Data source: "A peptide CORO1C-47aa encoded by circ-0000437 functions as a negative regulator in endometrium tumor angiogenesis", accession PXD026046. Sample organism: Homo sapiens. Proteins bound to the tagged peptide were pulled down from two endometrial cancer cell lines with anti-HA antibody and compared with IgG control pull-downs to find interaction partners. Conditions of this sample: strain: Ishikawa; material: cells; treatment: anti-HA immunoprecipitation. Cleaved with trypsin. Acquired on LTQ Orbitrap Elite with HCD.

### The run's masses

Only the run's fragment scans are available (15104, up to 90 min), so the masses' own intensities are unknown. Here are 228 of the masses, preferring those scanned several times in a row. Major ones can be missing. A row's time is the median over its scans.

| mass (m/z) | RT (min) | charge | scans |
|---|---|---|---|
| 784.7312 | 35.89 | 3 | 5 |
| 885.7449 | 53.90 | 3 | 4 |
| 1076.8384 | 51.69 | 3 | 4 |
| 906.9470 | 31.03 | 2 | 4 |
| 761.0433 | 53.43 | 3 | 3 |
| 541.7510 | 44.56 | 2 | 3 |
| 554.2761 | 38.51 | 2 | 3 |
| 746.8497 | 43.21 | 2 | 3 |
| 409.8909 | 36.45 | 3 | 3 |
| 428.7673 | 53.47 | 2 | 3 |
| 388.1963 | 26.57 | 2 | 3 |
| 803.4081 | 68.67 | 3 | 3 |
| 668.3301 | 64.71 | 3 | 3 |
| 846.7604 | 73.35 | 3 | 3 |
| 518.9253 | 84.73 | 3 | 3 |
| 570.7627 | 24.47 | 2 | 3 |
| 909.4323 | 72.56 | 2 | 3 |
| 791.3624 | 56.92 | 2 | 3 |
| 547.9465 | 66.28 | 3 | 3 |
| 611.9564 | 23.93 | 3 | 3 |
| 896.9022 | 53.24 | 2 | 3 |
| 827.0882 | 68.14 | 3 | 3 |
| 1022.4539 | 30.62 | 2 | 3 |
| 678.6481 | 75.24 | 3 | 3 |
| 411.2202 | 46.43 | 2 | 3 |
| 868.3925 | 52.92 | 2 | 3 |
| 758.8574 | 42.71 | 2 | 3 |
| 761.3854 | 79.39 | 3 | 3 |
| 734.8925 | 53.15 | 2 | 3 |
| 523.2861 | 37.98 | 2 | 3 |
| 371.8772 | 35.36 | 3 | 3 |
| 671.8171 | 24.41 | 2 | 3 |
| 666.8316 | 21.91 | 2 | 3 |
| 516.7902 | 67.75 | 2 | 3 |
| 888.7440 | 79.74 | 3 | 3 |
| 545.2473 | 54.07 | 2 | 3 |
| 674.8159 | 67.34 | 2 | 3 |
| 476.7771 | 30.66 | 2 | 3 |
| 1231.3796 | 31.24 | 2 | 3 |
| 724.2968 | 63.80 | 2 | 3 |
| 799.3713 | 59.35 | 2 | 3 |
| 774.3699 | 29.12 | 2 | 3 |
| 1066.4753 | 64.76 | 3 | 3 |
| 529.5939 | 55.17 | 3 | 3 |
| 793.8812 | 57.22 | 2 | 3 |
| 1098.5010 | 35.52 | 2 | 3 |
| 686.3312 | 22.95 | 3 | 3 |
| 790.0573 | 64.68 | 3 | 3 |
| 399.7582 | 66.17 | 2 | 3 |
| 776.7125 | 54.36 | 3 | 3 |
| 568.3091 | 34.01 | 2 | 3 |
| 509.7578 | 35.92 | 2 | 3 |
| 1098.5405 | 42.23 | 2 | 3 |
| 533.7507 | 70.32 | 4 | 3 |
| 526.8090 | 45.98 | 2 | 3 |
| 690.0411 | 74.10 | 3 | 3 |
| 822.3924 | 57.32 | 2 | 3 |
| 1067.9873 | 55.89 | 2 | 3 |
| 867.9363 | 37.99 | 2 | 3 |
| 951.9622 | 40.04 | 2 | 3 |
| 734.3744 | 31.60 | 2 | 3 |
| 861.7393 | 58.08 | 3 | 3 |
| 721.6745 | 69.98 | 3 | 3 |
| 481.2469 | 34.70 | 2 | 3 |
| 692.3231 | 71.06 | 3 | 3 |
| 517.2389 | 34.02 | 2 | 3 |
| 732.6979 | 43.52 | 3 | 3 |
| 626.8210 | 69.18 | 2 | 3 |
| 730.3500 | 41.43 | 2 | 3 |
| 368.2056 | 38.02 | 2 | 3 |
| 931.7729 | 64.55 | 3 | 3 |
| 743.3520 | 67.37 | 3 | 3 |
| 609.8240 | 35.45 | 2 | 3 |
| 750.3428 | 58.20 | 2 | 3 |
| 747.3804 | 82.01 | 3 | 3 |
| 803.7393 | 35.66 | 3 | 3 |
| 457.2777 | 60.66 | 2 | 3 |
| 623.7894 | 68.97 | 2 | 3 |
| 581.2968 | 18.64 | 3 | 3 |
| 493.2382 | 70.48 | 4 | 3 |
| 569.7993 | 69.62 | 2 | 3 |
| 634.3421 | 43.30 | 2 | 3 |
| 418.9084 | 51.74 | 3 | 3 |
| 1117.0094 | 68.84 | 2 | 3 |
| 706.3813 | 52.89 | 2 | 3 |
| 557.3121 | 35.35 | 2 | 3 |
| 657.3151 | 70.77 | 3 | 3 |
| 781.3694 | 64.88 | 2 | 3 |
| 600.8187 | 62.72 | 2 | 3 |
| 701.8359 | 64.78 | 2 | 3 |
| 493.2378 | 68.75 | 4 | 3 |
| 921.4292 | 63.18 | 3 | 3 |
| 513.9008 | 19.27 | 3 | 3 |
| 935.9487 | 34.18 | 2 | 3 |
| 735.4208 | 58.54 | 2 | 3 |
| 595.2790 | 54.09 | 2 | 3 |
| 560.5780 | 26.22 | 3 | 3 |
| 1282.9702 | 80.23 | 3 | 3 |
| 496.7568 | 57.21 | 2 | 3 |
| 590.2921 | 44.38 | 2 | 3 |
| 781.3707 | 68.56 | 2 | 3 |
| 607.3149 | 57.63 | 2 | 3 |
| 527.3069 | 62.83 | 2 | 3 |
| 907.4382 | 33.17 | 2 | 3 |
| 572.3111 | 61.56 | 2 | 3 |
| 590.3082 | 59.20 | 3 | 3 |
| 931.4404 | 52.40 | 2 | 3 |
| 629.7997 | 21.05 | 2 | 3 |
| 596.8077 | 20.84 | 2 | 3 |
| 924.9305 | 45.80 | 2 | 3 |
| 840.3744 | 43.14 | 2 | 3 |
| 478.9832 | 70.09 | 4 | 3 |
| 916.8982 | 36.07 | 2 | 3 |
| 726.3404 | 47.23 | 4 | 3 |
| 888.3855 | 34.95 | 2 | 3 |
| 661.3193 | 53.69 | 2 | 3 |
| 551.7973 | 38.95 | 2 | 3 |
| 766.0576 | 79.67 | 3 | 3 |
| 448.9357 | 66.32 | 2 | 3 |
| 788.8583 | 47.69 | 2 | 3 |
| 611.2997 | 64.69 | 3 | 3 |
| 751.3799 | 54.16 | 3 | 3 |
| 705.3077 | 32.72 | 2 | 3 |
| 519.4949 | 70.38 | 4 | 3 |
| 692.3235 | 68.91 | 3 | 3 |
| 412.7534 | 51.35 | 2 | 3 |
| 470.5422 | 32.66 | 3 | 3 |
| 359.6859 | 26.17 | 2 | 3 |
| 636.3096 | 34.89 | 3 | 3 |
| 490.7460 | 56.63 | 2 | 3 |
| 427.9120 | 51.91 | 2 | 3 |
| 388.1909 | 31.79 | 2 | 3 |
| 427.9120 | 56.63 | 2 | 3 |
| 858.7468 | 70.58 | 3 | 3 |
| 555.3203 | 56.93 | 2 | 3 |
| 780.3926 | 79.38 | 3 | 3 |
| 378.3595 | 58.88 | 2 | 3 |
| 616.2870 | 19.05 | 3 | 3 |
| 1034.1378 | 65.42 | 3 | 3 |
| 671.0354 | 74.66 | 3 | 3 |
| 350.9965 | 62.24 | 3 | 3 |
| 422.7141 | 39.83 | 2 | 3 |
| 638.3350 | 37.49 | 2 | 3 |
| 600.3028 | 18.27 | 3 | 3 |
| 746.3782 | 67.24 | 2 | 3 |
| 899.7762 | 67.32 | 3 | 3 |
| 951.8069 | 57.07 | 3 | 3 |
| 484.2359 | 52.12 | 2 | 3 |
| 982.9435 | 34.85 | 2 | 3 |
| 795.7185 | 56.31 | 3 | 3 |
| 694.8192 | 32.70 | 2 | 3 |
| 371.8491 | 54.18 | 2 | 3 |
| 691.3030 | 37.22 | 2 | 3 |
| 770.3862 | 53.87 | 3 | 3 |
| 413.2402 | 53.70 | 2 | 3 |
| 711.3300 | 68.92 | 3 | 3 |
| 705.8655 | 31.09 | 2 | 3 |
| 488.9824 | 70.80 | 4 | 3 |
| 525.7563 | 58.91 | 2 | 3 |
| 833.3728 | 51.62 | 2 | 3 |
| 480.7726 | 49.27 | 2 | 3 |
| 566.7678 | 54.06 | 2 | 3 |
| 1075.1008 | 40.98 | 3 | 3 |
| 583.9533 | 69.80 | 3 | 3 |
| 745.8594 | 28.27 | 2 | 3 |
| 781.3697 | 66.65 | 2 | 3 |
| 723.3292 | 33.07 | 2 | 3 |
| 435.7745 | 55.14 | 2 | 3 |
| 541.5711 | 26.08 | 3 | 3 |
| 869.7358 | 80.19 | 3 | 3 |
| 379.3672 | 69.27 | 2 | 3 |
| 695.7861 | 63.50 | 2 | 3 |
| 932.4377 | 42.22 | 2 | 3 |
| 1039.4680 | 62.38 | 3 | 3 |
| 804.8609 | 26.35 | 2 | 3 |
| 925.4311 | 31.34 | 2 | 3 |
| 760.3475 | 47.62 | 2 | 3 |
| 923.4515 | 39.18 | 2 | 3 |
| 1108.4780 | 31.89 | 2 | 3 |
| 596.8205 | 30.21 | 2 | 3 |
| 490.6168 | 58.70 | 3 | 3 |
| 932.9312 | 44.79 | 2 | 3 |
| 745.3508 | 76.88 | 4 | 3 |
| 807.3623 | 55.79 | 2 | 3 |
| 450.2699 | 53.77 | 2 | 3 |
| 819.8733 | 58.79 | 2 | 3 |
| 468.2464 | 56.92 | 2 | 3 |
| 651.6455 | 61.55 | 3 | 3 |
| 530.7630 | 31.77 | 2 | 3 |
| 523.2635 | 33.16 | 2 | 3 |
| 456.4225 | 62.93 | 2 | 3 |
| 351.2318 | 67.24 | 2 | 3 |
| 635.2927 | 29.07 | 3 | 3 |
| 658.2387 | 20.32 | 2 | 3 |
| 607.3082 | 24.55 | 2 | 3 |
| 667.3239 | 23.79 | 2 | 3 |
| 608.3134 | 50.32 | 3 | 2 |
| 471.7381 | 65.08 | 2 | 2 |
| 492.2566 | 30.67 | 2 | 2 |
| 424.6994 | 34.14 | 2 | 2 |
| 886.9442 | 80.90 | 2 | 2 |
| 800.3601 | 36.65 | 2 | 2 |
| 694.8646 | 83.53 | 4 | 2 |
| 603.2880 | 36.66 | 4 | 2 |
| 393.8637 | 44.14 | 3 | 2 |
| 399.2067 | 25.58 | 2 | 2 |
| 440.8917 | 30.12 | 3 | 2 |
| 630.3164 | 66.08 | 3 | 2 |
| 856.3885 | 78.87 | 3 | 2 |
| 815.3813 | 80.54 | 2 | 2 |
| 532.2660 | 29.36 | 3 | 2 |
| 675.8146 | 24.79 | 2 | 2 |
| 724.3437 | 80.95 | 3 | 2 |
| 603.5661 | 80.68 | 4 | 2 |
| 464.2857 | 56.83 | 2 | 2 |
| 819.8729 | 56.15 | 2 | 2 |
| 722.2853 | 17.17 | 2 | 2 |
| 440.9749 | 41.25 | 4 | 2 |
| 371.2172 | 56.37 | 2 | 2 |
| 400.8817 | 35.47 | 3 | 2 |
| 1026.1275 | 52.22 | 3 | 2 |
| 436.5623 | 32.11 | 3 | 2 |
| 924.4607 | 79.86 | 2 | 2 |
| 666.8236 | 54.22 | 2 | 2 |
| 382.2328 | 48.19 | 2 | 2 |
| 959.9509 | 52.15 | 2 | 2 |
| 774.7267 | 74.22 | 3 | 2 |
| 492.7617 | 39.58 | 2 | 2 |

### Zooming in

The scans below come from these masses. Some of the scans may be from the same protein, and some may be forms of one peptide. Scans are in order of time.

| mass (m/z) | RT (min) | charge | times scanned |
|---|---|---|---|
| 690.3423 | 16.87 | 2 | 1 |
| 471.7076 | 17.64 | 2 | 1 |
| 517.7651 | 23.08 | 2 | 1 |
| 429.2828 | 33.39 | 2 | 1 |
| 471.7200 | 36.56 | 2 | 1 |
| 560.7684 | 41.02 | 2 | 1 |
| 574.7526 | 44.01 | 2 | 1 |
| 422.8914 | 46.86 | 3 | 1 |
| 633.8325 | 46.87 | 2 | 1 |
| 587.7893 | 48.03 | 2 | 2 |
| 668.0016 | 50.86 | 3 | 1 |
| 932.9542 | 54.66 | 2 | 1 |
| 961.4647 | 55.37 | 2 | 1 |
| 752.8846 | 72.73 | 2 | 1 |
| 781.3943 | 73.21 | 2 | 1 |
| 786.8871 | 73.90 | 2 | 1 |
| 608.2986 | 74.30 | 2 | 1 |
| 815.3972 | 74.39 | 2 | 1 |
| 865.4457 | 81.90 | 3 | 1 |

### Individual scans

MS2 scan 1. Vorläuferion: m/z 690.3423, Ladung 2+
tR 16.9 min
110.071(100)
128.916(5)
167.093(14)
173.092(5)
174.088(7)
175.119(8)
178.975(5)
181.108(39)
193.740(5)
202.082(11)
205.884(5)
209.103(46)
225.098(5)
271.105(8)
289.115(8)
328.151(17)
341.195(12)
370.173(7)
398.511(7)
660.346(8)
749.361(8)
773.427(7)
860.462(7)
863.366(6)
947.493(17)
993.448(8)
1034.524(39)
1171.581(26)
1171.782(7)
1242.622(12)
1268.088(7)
Leading candidate: HAHSSSLQQAASR (confident, 99%)
Fragment annotation: imm(H) (110.071); y(1) (175.119); a(2) (181.108); b(2) (209.103); int(HS) (225.098); b(3)-H2O (328.151); y(6) (660.346); y(7) (773.427); y(8) (860.462); y(9) (947.493); y(10) (1034.524); y(11) (1171.581); y(12) (1242.622)

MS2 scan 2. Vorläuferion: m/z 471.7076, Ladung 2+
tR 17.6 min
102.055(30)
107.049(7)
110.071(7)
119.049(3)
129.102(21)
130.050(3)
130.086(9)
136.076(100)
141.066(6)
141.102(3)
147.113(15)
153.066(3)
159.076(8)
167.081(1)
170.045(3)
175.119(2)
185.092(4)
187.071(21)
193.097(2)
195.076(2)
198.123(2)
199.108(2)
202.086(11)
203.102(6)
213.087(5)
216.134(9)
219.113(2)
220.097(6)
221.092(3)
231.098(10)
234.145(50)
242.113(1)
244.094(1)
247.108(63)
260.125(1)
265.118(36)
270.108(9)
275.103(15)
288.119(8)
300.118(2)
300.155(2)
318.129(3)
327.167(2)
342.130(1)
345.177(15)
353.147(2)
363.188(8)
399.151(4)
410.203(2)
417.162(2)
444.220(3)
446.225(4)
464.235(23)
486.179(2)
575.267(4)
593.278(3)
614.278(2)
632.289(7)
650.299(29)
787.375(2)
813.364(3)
Leading candidate: EYGETESK (confident, 99%)
Fragment annotation: a(1) (102.055); y(1)-H2O (129.102); y(1)-NH3 (130.086); imm(Y) (136.076); y(1) (147.113); int(GE-CO) (159.076); int(GE) (187.071); int(YG-CO) (193.097); int(ET-CO) (203.102); int(ET-H2O) (213.087); y(2)-H2O (216.134); int(YG) (221.092); int(ET) (231.098); y(2) (234.145); a(2) (265.118); int(GET-H2O) (270.108); b(2)-H2O (275.103); int(GET) (288.119); int(TES-H2O) (300.118); int(TES) (318.129); y(3)-H2O (345.177); y(3) (363.188); int(GETE) (417.162); y(4)-H2O (446.225); y(4) (464.235); y(5)-H2O (575.267); y(5) (593.278); y(6)-H2O (632.289); y(6) (650.299); y(7) (813.364)

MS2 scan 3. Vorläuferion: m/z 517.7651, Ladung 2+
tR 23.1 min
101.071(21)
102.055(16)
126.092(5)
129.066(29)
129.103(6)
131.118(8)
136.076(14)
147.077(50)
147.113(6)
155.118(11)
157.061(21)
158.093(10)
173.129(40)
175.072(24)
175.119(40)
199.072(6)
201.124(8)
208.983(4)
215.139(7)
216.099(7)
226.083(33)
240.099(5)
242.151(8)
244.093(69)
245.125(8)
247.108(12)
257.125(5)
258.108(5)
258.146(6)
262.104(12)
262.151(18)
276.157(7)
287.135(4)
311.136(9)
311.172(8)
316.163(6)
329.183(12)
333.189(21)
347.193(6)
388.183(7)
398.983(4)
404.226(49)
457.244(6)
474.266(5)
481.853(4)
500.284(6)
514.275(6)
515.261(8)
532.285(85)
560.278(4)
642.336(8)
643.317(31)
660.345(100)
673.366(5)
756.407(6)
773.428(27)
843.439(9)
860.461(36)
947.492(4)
Relative to scan 1, this peptide measures about 345.15 Da lighter. Recurring here: that scan's y(1), y(6), y(7), y(8) and y(9).
Leading candidate: SSSLQQAASR (confident, 99%)
Fragment annotation: imm(Q) (101.071); a(2) (147.077); b(2)-H2O (157.061); y(1)-NH3 (158.093); int(SL-CO) (173.129); b(2) (175.072); y(1) (175.119); int(SL) (201.124); int(LQ) (242.151); b(3)-H2O (244.093); y(2)-NH3 (245.125); int(QQ) (257.125); b(3) (262.104); y(2) (262.151); int(SLQ-H2O) (311.172); y(3)-NH3 (316.163); int(SLQ) (329.183); y(3) (333.189); y(4) (404.226); int(SLQQ) (457.244); y(5)-H2O (514.275); y(5)-NH3 (515.261); y(5) (532.285); y(6)-H2O (642.336); y(6)-NH3 (643.317); y(6) (660.345); y(7)-NH3 (756.407); y(7) (773.428); y(8)-NH3 (843.439); y(8) (860.461); y(9) (947.492)

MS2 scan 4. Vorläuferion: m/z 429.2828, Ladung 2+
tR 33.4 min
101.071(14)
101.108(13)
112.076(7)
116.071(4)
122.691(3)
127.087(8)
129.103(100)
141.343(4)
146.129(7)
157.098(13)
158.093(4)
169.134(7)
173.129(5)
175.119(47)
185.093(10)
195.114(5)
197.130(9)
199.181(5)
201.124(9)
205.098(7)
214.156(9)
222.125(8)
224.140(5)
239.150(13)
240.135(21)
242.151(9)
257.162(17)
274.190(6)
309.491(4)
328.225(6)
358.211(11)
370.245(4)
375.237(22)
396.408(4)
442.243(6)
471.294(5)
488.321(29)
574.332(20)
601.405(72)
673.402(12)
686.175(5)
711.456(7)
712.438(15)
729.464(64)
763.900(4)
Leading candidate: KQLITVR (confident, 99%)
Fragment annotation: imm(Q) (101.071); a(1) (101.108); y(1)-NH3 (158.093); int(TV-CO) (173.129); y(1) (175.119); int(TV) (201.124); int(QL-CO) (214.156); b(2)-H2O (239.150); b(2)-NH3 (240.135); int(QL) (242.151); b(2) (257.162); y(2) (274.190); int(LIT) (328.225); y(3)-NH3 (358.211); b(3) (370.245); y(3) (375.237); y(4)-NH3 (471.294); y(4) (488.321); y(5) (601.405); y(6)-H2O (711.456); y(6)-NH3 (712.438); y(6) (729.464)

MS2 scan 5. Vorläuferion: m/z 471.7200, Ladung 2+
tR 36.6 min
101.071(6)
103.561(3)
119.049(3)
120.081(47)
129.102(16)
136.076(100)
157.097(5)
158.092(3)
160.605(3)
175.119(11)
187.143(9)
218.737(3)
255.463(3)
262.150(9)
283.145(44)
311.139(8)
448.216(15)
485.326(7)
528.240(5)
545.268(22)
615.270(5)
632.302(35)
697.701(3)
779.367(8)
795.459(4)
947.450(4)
Leading candidate: YFSPGESR (confident, 99%)
Fragment annotation: imm(F) (120.081); imm(Y) (136.076); y(1)-NH3 (158.092); y(1) (175.119); y(2) (262.150); a(2) (283.145); b(2) (311.139); y(4) (448.216); y(5)-NH3 (528.240); y(5) (545.268); y(6)-NH3 (615.270); y(6) (632.302); y(7) (779.367)

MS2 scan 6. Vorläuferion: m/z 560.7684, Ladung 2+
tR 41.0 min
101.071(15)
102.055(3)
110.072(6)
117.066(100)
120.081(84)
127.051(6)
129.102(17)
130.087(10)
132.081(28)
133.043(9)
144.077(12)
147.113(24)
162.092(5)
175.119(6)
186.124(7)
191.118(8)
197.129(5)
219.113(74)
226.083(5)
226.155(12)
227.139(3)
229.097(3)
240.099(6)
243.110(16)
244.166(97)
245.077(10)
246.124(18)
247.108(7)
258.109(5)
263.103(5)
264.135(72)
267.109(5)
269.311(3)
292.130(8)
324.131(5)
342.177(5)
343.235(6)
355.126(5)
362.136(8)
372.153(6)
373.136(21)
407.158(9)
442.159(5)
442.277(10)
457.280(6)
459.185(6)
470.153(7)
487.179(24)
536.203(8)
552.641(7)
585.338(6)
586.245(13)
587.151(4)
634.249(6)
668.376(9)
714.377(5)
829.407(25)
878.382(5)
Leading candidate: (cam)-SFDEQNVPK (leaning, 75%)
Fragment annotation: imm(Q) (101.071); imm(E) (102.055); a(1) (117.066); imm(F) (120.081); y(1)-H2O (129.102); y(1)-NH3 (130.087); y(1) (147.113); int(VP) (197.129); y(2)-H2O (226.155); y(2)-NH3 (227.139); int(EQ-H2O) (240.099); int(QN) (243.110); y(2) (244.166); int(DE) (245.077); int(EQ) (258.109); int(FD) (263.103); a(2) (264.135); b(2) (292.130); int(QNV) (342.177); y(3) (343.235); int(DEQ-H2O) (355.126); int(EQN) (372.153); int(DEQ) (373.136); b(3) (407.158); y(4) (457.280); int(DEQN) (487.179); b(4) (536.203); y(5) (585.338); y(6) (714.377); y(7) (829.407)

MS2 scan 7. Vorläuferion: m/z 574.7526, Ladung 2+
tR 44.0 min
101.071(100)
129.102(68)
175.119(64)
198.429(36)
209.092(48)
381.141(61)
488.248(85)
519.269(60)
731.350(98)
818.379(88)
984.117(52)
Leading candidate: DSQSPDSAWR (fairly confident, 90%)
Fragment annotation: imm(Q) (101.071); y(1) (175.119); y(4) (519.269); y(6) (731.350); y(7) (818.379)

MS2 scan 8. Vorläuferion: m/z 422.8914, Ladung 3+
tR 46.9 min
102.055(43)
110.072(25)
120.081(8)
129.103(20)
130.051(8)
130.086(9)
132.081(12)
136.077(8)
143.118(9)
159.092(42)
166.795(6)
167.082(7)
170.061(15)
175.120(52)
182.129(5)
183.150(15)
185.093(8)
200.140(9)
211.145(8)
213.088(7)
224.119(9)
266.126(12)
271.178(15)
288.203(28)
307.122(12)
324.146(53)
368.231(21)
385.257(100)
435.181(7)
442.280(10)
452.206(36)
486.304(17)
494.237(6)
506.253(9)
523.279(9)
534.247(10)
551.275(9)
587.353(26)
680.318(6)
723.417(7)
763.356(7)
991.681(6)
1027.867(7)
Leading candidate: WHQVETTPLR (confident, 99%)
Fragment annotation: imm(E) (102.055); imm(H) (110.072); imm(W) (159.092); y(1) (175.120); int(PL-CO) (183.150); int(PL) (211.145); int(HQ) (266.126); y(2)-NH3 (271.178); y(2) (288.203); b(2) (324.146); y(3)-NH3 (368.231); y(3) (385.257); b(3)-NH3 (435.181); b(3) (452.206); y(4) (486.304); int(HQVE) (494.237); a(4) (523.279); b(4)-NH3 (534.247); b(4) (551.275); y(5) (587.353); b(5) (680.318); b(6)-H2O (763.356)

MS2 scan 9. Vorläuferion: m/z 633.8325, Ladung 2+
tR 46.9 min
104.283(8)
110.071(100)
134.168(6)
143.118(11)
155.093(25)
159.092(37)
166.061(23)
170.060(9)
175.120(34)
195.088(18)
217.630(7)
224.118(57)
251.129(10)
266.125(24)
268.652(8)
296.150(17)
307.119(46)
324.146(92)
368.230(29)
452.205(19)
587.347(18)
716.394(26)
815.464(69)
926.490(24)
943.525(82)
The same neutral mass as scan 8, at another charge and at about the same time. The peaks in common include scan 8's b(2), b(3), y(1) and y(5).
Leading candidate: WHQVETTPLR (confident, 99%)
Fragment annotation: imm(H) (110.071); imm(W) (159.092); y(1) (175.120); int(HQ) (266.125); a(2) (296.150); b(2) (324.146); y(3)-NH3 (368.230); b(3) (452.205); y(5) (587.347); y(6) (716.394); y(7) (815.464); y(8)-NH3 (926.490); y(8) (943.525)

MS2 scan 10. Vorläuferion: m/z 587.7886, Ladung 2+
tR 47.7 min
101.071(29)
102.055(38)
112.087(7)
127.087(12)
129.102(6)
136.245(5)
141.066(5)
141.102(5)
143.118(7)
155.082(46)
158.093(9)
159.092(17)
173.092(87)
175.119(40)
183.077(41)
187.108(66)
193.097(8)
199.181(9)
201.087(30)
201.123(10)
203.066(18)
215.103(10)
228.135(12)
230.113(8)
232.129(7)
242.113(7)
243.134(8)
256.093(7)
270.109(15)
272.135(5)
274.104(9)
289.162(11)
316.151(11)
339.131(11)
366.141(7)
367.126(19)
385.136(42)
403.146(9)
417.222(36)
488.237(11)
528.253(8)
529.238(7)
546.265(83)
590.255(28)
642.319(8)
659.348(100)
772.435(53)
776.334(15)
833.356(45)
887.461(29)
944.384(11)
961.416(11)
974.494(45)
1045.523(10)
Leading candidate: EASDLLEQNR (confident, 99%)
Fragment annotation: imm(Q) (101.071); a(1) (102.055); imm(R-NH3) (112.087); y(1)-NH3 (158.093); a(2) (173.092); y(1) (175.119); b(2)-H2O (183.077); b(2) (201.087); int(SD) (203.066); int(LE) (243.134); int(ASD-H2O) (256.093); b(3)-H2O (270.109); y(2)-NH3 (272.135); int(ASD) (274.104); y(2) (289.162); int(SDL) (316.151); b(4)-H2O (385.136); b(4) (403.146); y(3) (417.222); y(4)-H2O (528.253); y(4)-NH3 (529.238); y(4) (546.265); y(5)-NH3 (642.319); y(5) (659.348); y(6) (772.435); y(7) (887.461); y(8) (974.494); y(9) (1045.523)

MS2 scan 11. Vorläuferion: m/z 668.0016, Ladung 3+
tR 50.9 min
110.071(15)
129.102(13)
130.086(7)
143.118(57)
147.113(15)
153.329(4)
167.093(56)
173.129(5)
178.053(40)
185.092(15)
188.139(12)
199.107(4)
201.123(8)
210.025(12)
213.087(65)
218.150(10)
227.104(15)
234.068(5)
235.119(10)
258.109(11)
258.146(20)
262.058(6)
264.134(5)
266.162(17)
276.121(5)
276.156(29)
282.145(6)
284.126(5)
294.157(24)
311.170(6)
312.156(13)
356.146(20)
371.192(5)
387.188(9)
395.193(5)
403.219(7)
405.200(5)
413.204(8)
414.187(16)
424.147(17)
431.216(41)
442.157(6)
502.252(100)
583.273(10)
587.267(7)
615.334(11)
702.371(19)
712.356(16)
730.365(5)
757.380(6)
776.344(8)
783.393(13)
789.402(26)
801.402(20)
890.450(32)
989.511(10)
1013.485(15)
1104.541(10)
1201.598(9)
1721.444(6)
Leading candidate: (cam)-HVHPTTAPDVTSSLPEEK (tentative, 50%) / H(cam)VHPTTAPDVTSSLPEEK (doubtful, 25%)
These differ only in where the modification sits.
Fragment annotation (first sequence): imm(H) (110.071); y(1)-H2O (129.102); y(1)-NH3 (130.086); y(1) (147.113); a(1) (167.093); int(VT-CO) (173.129); int(PD-CO) (185.092); int(PT) (199.107); int(VT) (201.123); int(PD) (213.087); int(PE) (227.104); int(HP) (235.119); int(TSS-H2O) (258.109); y(2)-H2O (258.146); a(2) (266.162); int(TSS) (276.121); y(2) (276.156); int(APD) (284.126); b(2) (294.157); int(PDV) (312.156); int(PEE) (356.146); int(PTTA) (371.192); y(3)-H2O (387.188); a(3) (403.219); y(3) (405.200); b(3)-H2O (413.204); b(3) (431.216); y(4) (502.252); int(PTTAPD) (583.273); int(PDVTSS) (587.267); y(5) (615.334); y(6) (702.371); b(6)-H2O (712.356); b(6) (730.365); b(7)-H2O (783.393); y(7) (789.402); b(7) (801.402); y(8) (890.450); y(9) (989.511); b(9) (1013.485); y(10) (1104.541); y(11) (1201.598)

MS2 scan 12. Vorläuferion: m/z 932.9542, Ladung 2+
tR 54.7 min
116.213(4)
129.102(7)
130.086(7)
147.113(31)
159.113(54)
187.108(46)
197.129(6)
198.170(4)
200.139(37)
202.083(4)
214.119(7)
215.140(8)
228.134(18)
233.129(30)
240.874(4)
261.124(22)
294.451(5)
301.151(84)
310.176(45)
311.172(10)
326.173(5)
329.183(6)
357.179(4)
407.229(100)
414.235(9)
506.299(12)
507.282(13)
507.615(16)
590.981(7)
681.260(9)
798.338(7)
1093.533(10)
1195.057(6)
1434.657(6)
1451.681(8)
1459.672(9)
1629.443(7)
Leading candidate: SVNLTEQNSNNSAVPYK (confident, 99%)
Fragment annotation: y(1)-H2O (129.102); y(1)-NH3 (130.086); y(1) (147.113); a(2) (159.113); b(2) (187.108); int(VP) (197.129); int(NL-CO) (200.139); int(NS) (202.083); int(VN) (214.119); int(LT) (215.140); int(NL) (228.134); int(PY-CO) (233.129); int(PY) (261.124); b(3) (301.151); y(2) (310.176); int(NLT-H2O) (311.172); int(NLT) (329.183); y(3) (407.229); b(4) (414.235); y(4) (506.299); y(10) (1093.533); y(13)-NH3 (1434.657); y(13) (1451.681)

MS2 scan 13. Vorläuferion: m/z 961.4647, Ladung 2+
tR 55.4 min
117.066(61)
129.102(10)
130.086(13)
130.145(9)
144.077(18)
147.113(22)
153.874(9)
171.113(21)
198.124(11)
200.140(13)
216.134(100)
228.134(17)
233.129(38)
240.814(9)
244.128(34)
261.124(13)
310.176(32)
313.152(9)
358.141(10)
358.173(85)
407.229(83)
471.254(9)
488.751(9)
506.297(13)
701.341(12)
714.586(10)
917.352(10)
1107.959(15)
Relative to scan 12, this peptide measures about 57.02 Da heavier. Shared peaks include that scan's y(1), y(2), y(3) and y(4). Shifted by that mass: that scan's b(2) to 244.128, b(3) to 358.173, b(4) to 471.254.
Leading candidate: (cam)-SVNLTEQNSNNSAVPYK (leaning, 70%)
Fragment annotation: a(1) (117.066); y(1)-H2O (129.102); y(1)-NH3 (130.086); y(1) (147.113); int(AV) (171.113); int(NL-CO) (200.140); a(2) (216.134); int(NL) (228.134); int(PY-CO) (233.129); b(2) (244.128); int(PY) (261.124); y(2) (310.176); b(3) (358.173); y(3) (407.229); b(4) (471.254); y(4) (506.297); b(6) (701.341)

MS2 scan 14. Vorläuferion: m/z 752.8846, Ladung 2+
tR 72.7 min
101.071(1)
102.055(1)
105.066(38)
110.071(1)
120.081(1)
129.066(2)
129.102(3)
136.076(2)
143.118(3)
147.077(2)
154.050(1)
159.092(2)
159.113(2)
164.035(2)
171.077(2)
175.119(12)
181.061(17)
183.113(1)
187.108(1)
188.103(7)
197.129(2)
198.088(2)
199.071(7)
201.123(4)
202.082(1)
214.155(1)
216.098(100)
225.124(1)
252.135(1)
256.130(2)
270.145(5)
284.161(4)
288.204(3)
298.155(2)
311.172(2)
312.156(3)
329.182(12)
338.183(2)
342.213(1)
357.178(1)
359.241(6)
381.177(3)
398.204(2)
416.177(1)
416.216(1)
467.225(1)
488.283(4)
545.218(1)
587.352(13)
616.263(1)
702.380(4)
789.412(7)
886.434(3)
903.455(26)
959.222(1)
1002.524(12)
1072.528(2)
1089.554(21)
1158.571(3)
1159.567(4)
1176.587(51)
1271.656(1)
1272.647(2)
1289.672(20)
Leading candidate: SQISSVNSDVEALR (confident, 99%)
Fragment annotation: imm(Q) (101.071); imm(E) (102.055); int(SV-CO) (159.113); y(1) (175.119); int(IS-H2O) (183.113); int(SV) (187.108); a(2) (188.103); b(2)-H2O (198.088); b(2)-NH3 (199.071); int(IS) (201.123); int(NS) (202.082); b(2) (216.098); y(2) (288.204); b(3)-H2O (311.172); b(3)-NH3 (312.156); b(3) (329.182); y(3)-NH3 (342.213); y(3) (359.241); b(4)-H2O (398.204); int(VNSD) (416.177); b(4) (416.216); y(4) (488.283); y(5) (587.352); y(6) (702.380); y(7) (789.412); y(8)-NH3 (886.434); y(8) (903.455); y(9) (1002.524); y(10)-NH3 (1072.528); y(10) (1089.554); y(11)-H2O (1158.571); y(11)-NH3 (1159.567); y(11) (1176.587); y(12)-H2O (1271.656); y(12)-NH3 (1272.647); y(12) (1289.672)

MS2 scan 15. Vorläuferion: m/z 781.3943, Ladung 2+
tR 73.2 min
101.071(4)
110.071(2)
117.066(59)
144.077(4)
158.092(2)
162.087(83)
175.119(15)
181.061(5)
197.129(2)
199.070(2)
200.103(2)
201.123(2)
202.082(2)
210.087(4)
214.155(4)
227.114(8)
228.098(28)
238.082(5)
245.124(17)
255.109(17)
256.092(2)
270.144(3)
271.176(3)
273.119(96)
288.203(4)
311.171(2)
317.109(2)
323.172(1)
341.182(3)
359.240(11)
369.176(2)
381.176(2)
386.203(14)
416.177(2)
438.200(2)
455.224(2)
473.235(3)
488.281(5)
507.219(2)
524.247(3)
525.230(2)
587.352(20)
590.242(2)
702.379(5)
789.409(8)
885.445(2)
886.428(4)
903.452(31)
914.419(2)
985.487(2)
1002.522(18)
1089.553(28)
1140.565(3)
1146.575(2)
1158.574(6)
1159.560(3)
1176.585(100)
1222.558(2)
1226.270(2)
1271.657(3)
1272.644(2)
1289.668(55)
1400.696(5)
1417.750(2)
Against scan 14, this peptide measures about 57.02 Da heavier. Recurring here: that scan's y(5), y(6), y(7), y(8), y(9), y(10), y(11) and y(12). Moved by the same mass: that scan's b(2) to 273.119, b(3) to 386.203, b(4) to 473.235.
Leading candidate: (cam)-SQISSVNSDVEALR (leaning, 65%)
Fragment annotation: imm(Q) (101.071); a(1) (117.066); y(1)-NH3 (158.092); y(1) (175.119); int(IS) (201.123); int(NS) (202.082); a(2) (245.124); b(2)-H2O (255.109); b(2)-NH3 (256.092); y(2)-NH3 (271.176); b(2) (273.119); y(2) (288.203); int(NSD) (317.109); y(3) (359.240); b(3)-NH3 (369.176); b(3) (386.203); int(VNSD) (416.177); b(4)-H2O (455.224); b(4) (473.235); y(4) (488.281); y(5) (587.352); y(6) (702.379); y(7) (789.409); y(8)-H2O (885.445); y(8)-NH3 (886.428); y(8) (903.452); y(9)-NH3 (985.487); y(9) (1002.522); y(10) (1089.553); y(11)-H2O (1158.574); y(11)-NH3 (1159.560); y(11) (1176.585); y(12)-H2O (1271.657); y(12)-NH3 (1272.644); y(12) (1289.668); y(13)-NH3 (1400.696)

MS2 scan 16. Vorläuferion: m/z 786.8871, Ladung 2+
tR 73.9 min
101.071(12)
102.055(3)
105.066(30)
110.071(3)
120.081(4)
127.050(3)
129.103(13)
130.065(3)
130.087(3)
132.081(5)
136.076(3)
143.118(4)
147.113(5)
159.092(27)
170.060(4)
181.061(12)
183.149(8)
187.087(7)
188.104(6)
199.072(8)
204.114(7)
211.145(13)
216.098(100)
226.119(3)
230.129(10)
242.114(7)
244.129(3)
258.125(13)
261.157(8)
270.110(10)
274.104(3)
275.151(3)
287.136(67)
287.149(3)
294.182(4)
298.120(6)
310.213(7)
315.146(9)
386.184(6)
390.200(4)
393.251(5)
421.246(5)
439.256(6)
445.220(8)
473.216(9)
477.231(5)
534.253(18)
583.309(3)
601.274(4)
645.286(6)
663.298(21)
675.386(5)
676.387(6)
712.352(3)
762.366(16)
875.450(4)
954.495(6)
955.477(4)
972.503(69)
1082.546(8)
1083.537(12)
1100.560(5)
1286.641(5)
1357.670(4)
Leading candidate: SQAWQPLVEGSENK (confident, 99%)
Fragment annotation: imm(Q) (101.071); imm(E) (102.055); y(1)-H2O (129.103); y(1)-NH3 (130.087); y(1) (147.113); imm(W) (159.092); int(PL-CO) (183.149); a(2) (188.104); b(2)-NH3 (199.072); int(PL) (211.145); b(2) (216.098); int(QP) (226.119); int(AW-CO) (230.129); y(2)-NH3 (244.129); int(AW) (258.125); y(2) (261.157); b(3)-NH3 (270.110); int(EGS) (274.104); b(3) (287.136); int(WQ-CO) (287.149); int(PLV) (310.213); int(WQ) (315.146); int(QAW) (386.184); y(3) (390.200); int(PLVE) (439.256); a(4) (445.220); b(4) (473.216); y(4) (477.231); y(5) (534.253); int(PLVEGS) (583.309); b(5) (601.274); y(6)-H2O (645.286); y(6) (663.298); y(7) (762.366); y(8) (875.450); y(9)-H2O (954.495); y(9)-NH3 (955.477); y(9) (972.503); y(10)-H2O (1082.546); y(10)-NH3 (1083.537); y(10) (1100.560); y(11) (1286.641); y(12) (1357.670)

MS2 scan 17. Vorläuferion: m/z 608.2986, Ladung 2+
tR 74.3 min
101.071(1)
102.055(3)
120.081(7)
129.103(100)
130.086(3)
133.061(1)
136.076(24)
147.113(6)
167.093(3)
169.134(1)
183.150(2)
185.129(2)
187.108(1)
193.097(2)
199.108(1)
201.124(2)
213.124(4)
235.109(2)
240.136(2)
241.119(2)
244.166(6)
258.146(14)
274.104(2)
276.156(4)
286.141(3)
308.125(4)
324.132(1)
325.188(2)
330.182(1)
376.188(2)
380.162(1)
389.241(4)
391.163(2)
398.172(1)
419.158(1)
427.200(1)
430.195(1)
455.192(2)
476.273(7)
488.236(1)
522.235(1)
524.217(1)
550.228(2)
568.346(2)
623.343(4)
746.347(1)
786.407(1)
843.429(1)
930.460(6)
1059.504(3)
Leading candidate: (cam)-VESGYFSLEK (fairly confident, 90%)
Fragment annotation: imm(E) (102.055); imm(F) (120.081); a(1) (129.103); y(1)-NH3 (130.086); imm(Y) (136.076); y(1) (147.113); int(SL) (201.124); int(FS) (235.109); a(2) (258.146); int(ESG) (274.104); y(2) (276.156); b(2) (286.141); int(SGY) (308.125); int(YFS-H2O) (380.162); y(3) (389.241); int(YFS) (398.172); b(4) (430.195); int(SGYF) (455.192); y(4) (476.273); y(5) (623.343); y(6) (786.407); y(7) (843.429); y(8) (930.460); y(9) (1059.504)

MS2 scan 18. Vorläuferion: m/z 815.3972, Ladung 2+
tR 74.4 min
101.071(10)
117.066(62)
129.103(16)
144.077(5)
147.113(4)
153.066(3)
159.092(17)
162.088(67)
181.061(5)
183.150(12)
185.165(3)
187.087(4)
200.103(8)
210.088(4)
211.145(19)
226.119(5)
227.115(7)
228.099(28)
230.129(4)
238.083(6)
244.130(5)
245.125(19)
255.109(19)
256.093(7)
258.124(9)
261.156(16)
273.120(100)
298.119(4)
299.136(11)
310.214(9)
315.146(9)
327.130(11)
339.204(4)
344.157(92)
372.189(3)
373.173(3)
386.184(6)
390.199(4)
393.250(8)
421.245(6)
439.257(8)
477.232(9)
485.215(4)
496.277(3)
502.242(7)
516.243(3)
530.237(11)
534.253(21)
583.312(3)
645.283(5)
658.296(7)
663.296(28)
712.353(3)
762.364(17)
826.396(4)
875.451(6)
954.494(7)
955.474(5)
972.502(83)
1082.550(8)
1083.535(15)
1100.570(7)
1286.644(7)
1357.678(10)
Against scan 16, this peptide measures about 57.02 Da heavier. The peaks in common include that scan's y(5), y(6), y(7), y(8), y(9), y(10), y(11) and y(12). Shifted by that mass: scan 16's b(2) to 273.120, b(3) to 344.157, b(4) to 530.237, b(5) to 658.296.
Leading candidate: (cam)-SQAWQPLVEGSENK (leaning, 75%)
Fragment annotation: imm(Q) (101.071); a(1) (117.066); y(1)-H2O (129.103); y(1) (147.113); imm(W) (159.092); int(PL-CO) (183.150); int(QA) (200.103); int(PL) (211.145); int(QP) (226.119); int(AW-CO) (230.129); y(2)-NH3 (244.130); a(2) (245.125); b(2)-H2O (255.109); b(2)-NH3 (256.093); int(AW) (258.124); y(2) (261.156); b(2) (273.120); int(PLV) (310.214); int(WQ) (315.146); b(3)-NH3 (327.130); int(QPL) (339.204); b(3) (344.157); y(3)-H2O (372.189); y(3)-NH3 (373.173); int(QAW) (386.184); y(3) (390.199); int(PLVE) (439.257); y(4) (477.232); int(PLVEG) (496.277); a(4) (502.242); y(5)-H2O (516.243); b(4) (530.237); y(5) (534.253); int(PLVEGS) (583.312); y(6)-H2O (645.283); b(5) (658.296); y(6) (663.296); y(7) (762.364); y(8) (875.451); y(9)-H2O (954.494); y(9)-NH3 (955.474); y(9) (972.502); y(10)-H2O (1082.550); y(10)-NH3 (1083.535); y(10) (1100.570); y(11) (1286.644); y(12) (1357.678)

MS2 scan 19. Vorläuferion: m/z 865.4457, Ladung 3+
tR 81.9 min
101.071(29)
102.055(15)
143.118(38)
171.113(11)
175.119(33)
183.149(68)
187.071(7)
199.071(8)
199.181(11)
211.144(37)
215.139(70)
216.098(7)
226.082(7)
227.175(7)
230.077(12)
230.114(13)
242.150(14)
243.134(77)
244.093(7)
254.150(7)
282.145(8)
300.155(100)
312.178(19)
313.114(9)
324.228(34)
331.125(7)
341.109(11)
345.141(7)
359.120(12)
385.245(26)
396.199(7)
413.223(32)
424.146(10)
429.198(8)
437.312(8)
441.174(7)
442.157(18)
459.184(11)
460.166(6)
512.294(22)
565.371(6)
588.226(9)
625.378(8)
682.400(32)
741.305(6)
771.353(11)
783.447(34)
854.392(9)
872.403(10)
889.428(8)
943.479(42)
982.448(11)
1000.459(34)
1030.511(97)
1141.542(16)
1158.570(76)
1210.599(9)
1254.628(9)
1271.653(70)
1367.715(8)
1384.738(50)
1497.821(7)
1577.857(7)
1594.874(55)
Leading candidate: LEGIENDTQPILLQSC(cam)TGLVTHR (confident, 99%)
Fragment annotation: imm(Q) (101.071); imm(E) (102.055); int(GI-CO) (143.118); int(GI) (171.113); y(1) (175.119); int(PI-CO) (183.149); int(EG) (187.071); int(IL-CO) (199.181); int(PI) (211.144); a(2) (215.139); int(QS) (216.098); int(EN-H2O) (226.082); int(IL) (227.175); int(ND) (230.077); int(TQ) (230.114); int(LQ) (242.150); b(2) (243.134); int(EN) (244.093); b(3)-H2O (282.145); b(3) (300.155); y(2) (312.178); int(NDT-H2O) (313.114); int(PIL) (324.228); int(NDT) (331.125); int(END-H2O) (341.109); int(DTQ) (345.141); int(END) (359.120); y(3)-NH3 (396.199); y(3) (413.223); int(EGIE) (429.198); int(PILL) (437.312); int(NDTQ) (459.184); int(ENDT) (460.166); y(4) (512.294); int(PILLQ) (565.371); y(5) (625.378); y(6) (682.400); b(7) (771.353); y(7) (783.447); b(8)-H2O (854.392); b(8) (872.403); y(8) (943.479); b(9)-H2O (982.448); b(9) (1000.459); y(9) (1030.511); y(10)-NH3 (1141.542); y(10) (1158.570); b(11) (1210.599); y(11)-NH3 (1254.628); y(11) (1271.653); y(12)-NH3 (1367.715); y(12) (1384.738); y(13) (1497.821); y(14)-NH3 (1577.857); y(14) (1594.874)

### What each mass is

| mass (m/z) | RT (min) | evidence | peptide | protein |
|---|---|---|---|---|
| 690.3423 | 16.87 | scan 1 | HAHSSSLQQAASR | SVIL |
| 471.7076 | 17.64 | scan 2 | EYGETESK | SVIL |
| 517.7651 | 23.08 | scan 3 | SSSLQQAASR | SVIL |
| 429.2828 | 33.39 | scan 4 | KQLITVR | SVIL |
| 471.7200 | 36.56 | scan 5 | YFSPGESR | SVIL |
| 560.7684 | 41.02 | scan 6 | (cam)-SFDEQNVPK (uncertain) | SVIL, if the peptide is right |
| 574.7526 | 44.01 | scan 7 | DSQSPDSAWR | SORBS2 (or a close relative) |
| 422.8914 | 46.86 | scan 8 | WHQVETTPLR | MPRIP |
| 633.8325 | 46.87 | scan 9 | WHQVETTPLR | MPRIP |
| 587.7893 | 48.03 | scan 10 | EASDLLEQNR | MPRIP |
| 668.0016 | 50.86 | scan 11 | (cam)-HVHPTTAPDVTSSLPEEK (only a guess) | MPRIP, if the peptide is right |
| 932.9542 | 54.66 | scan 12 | SVNLTEQNSNNSAVPYK | SVIL |
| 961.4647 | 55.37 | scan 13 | (cam)-SVNLTEQNSNNSAVPYK (uncertain) | SVIL, if the peptide is right |
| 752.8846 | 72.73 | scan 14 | SQISSVNSDVEALR | MPRIP |
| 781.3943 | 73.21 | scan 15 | (cam)-SQISSVNSDVEALR (uncertain) | MPRIP, if the peptide is right |
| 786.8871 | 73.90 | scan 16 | SQAWQPLVEGSENK | SVIL |
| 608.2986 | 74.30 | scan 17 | (cam)-VESGYFSLEK | MPRIP |
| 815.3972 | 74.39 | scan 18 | (cam)-SQAWQPLVEGSENK (uncertain) | SVIL, if the peptide is right |
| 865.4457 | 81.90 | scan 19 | LEGIENDTQPILLQSC(cam)TGLVTHR | SVIL |

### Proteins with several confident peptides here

- Scans 1, 2, 3, 4, 5, 12, 16 and 19: 8 peptides of Supervillin (SVIL, O95425). These scans cover residues 11-33, 248-260, 642-649, 928-941, 946-953, 1188-1194 and 1425-1441 of its 2214 residues. Scans 6, 13 and 18 may belong here too.
- Scans 8, 9, 10, 14 and 17: 4 peptides of Myosin phosphatase Rho-interacting protein (MPRIP, Q6WCQ1). These scans cover residues 263-272, 640-649, 689-698 and 793-806 of its 1025 residues. Scans 11 and 15 may belong here too.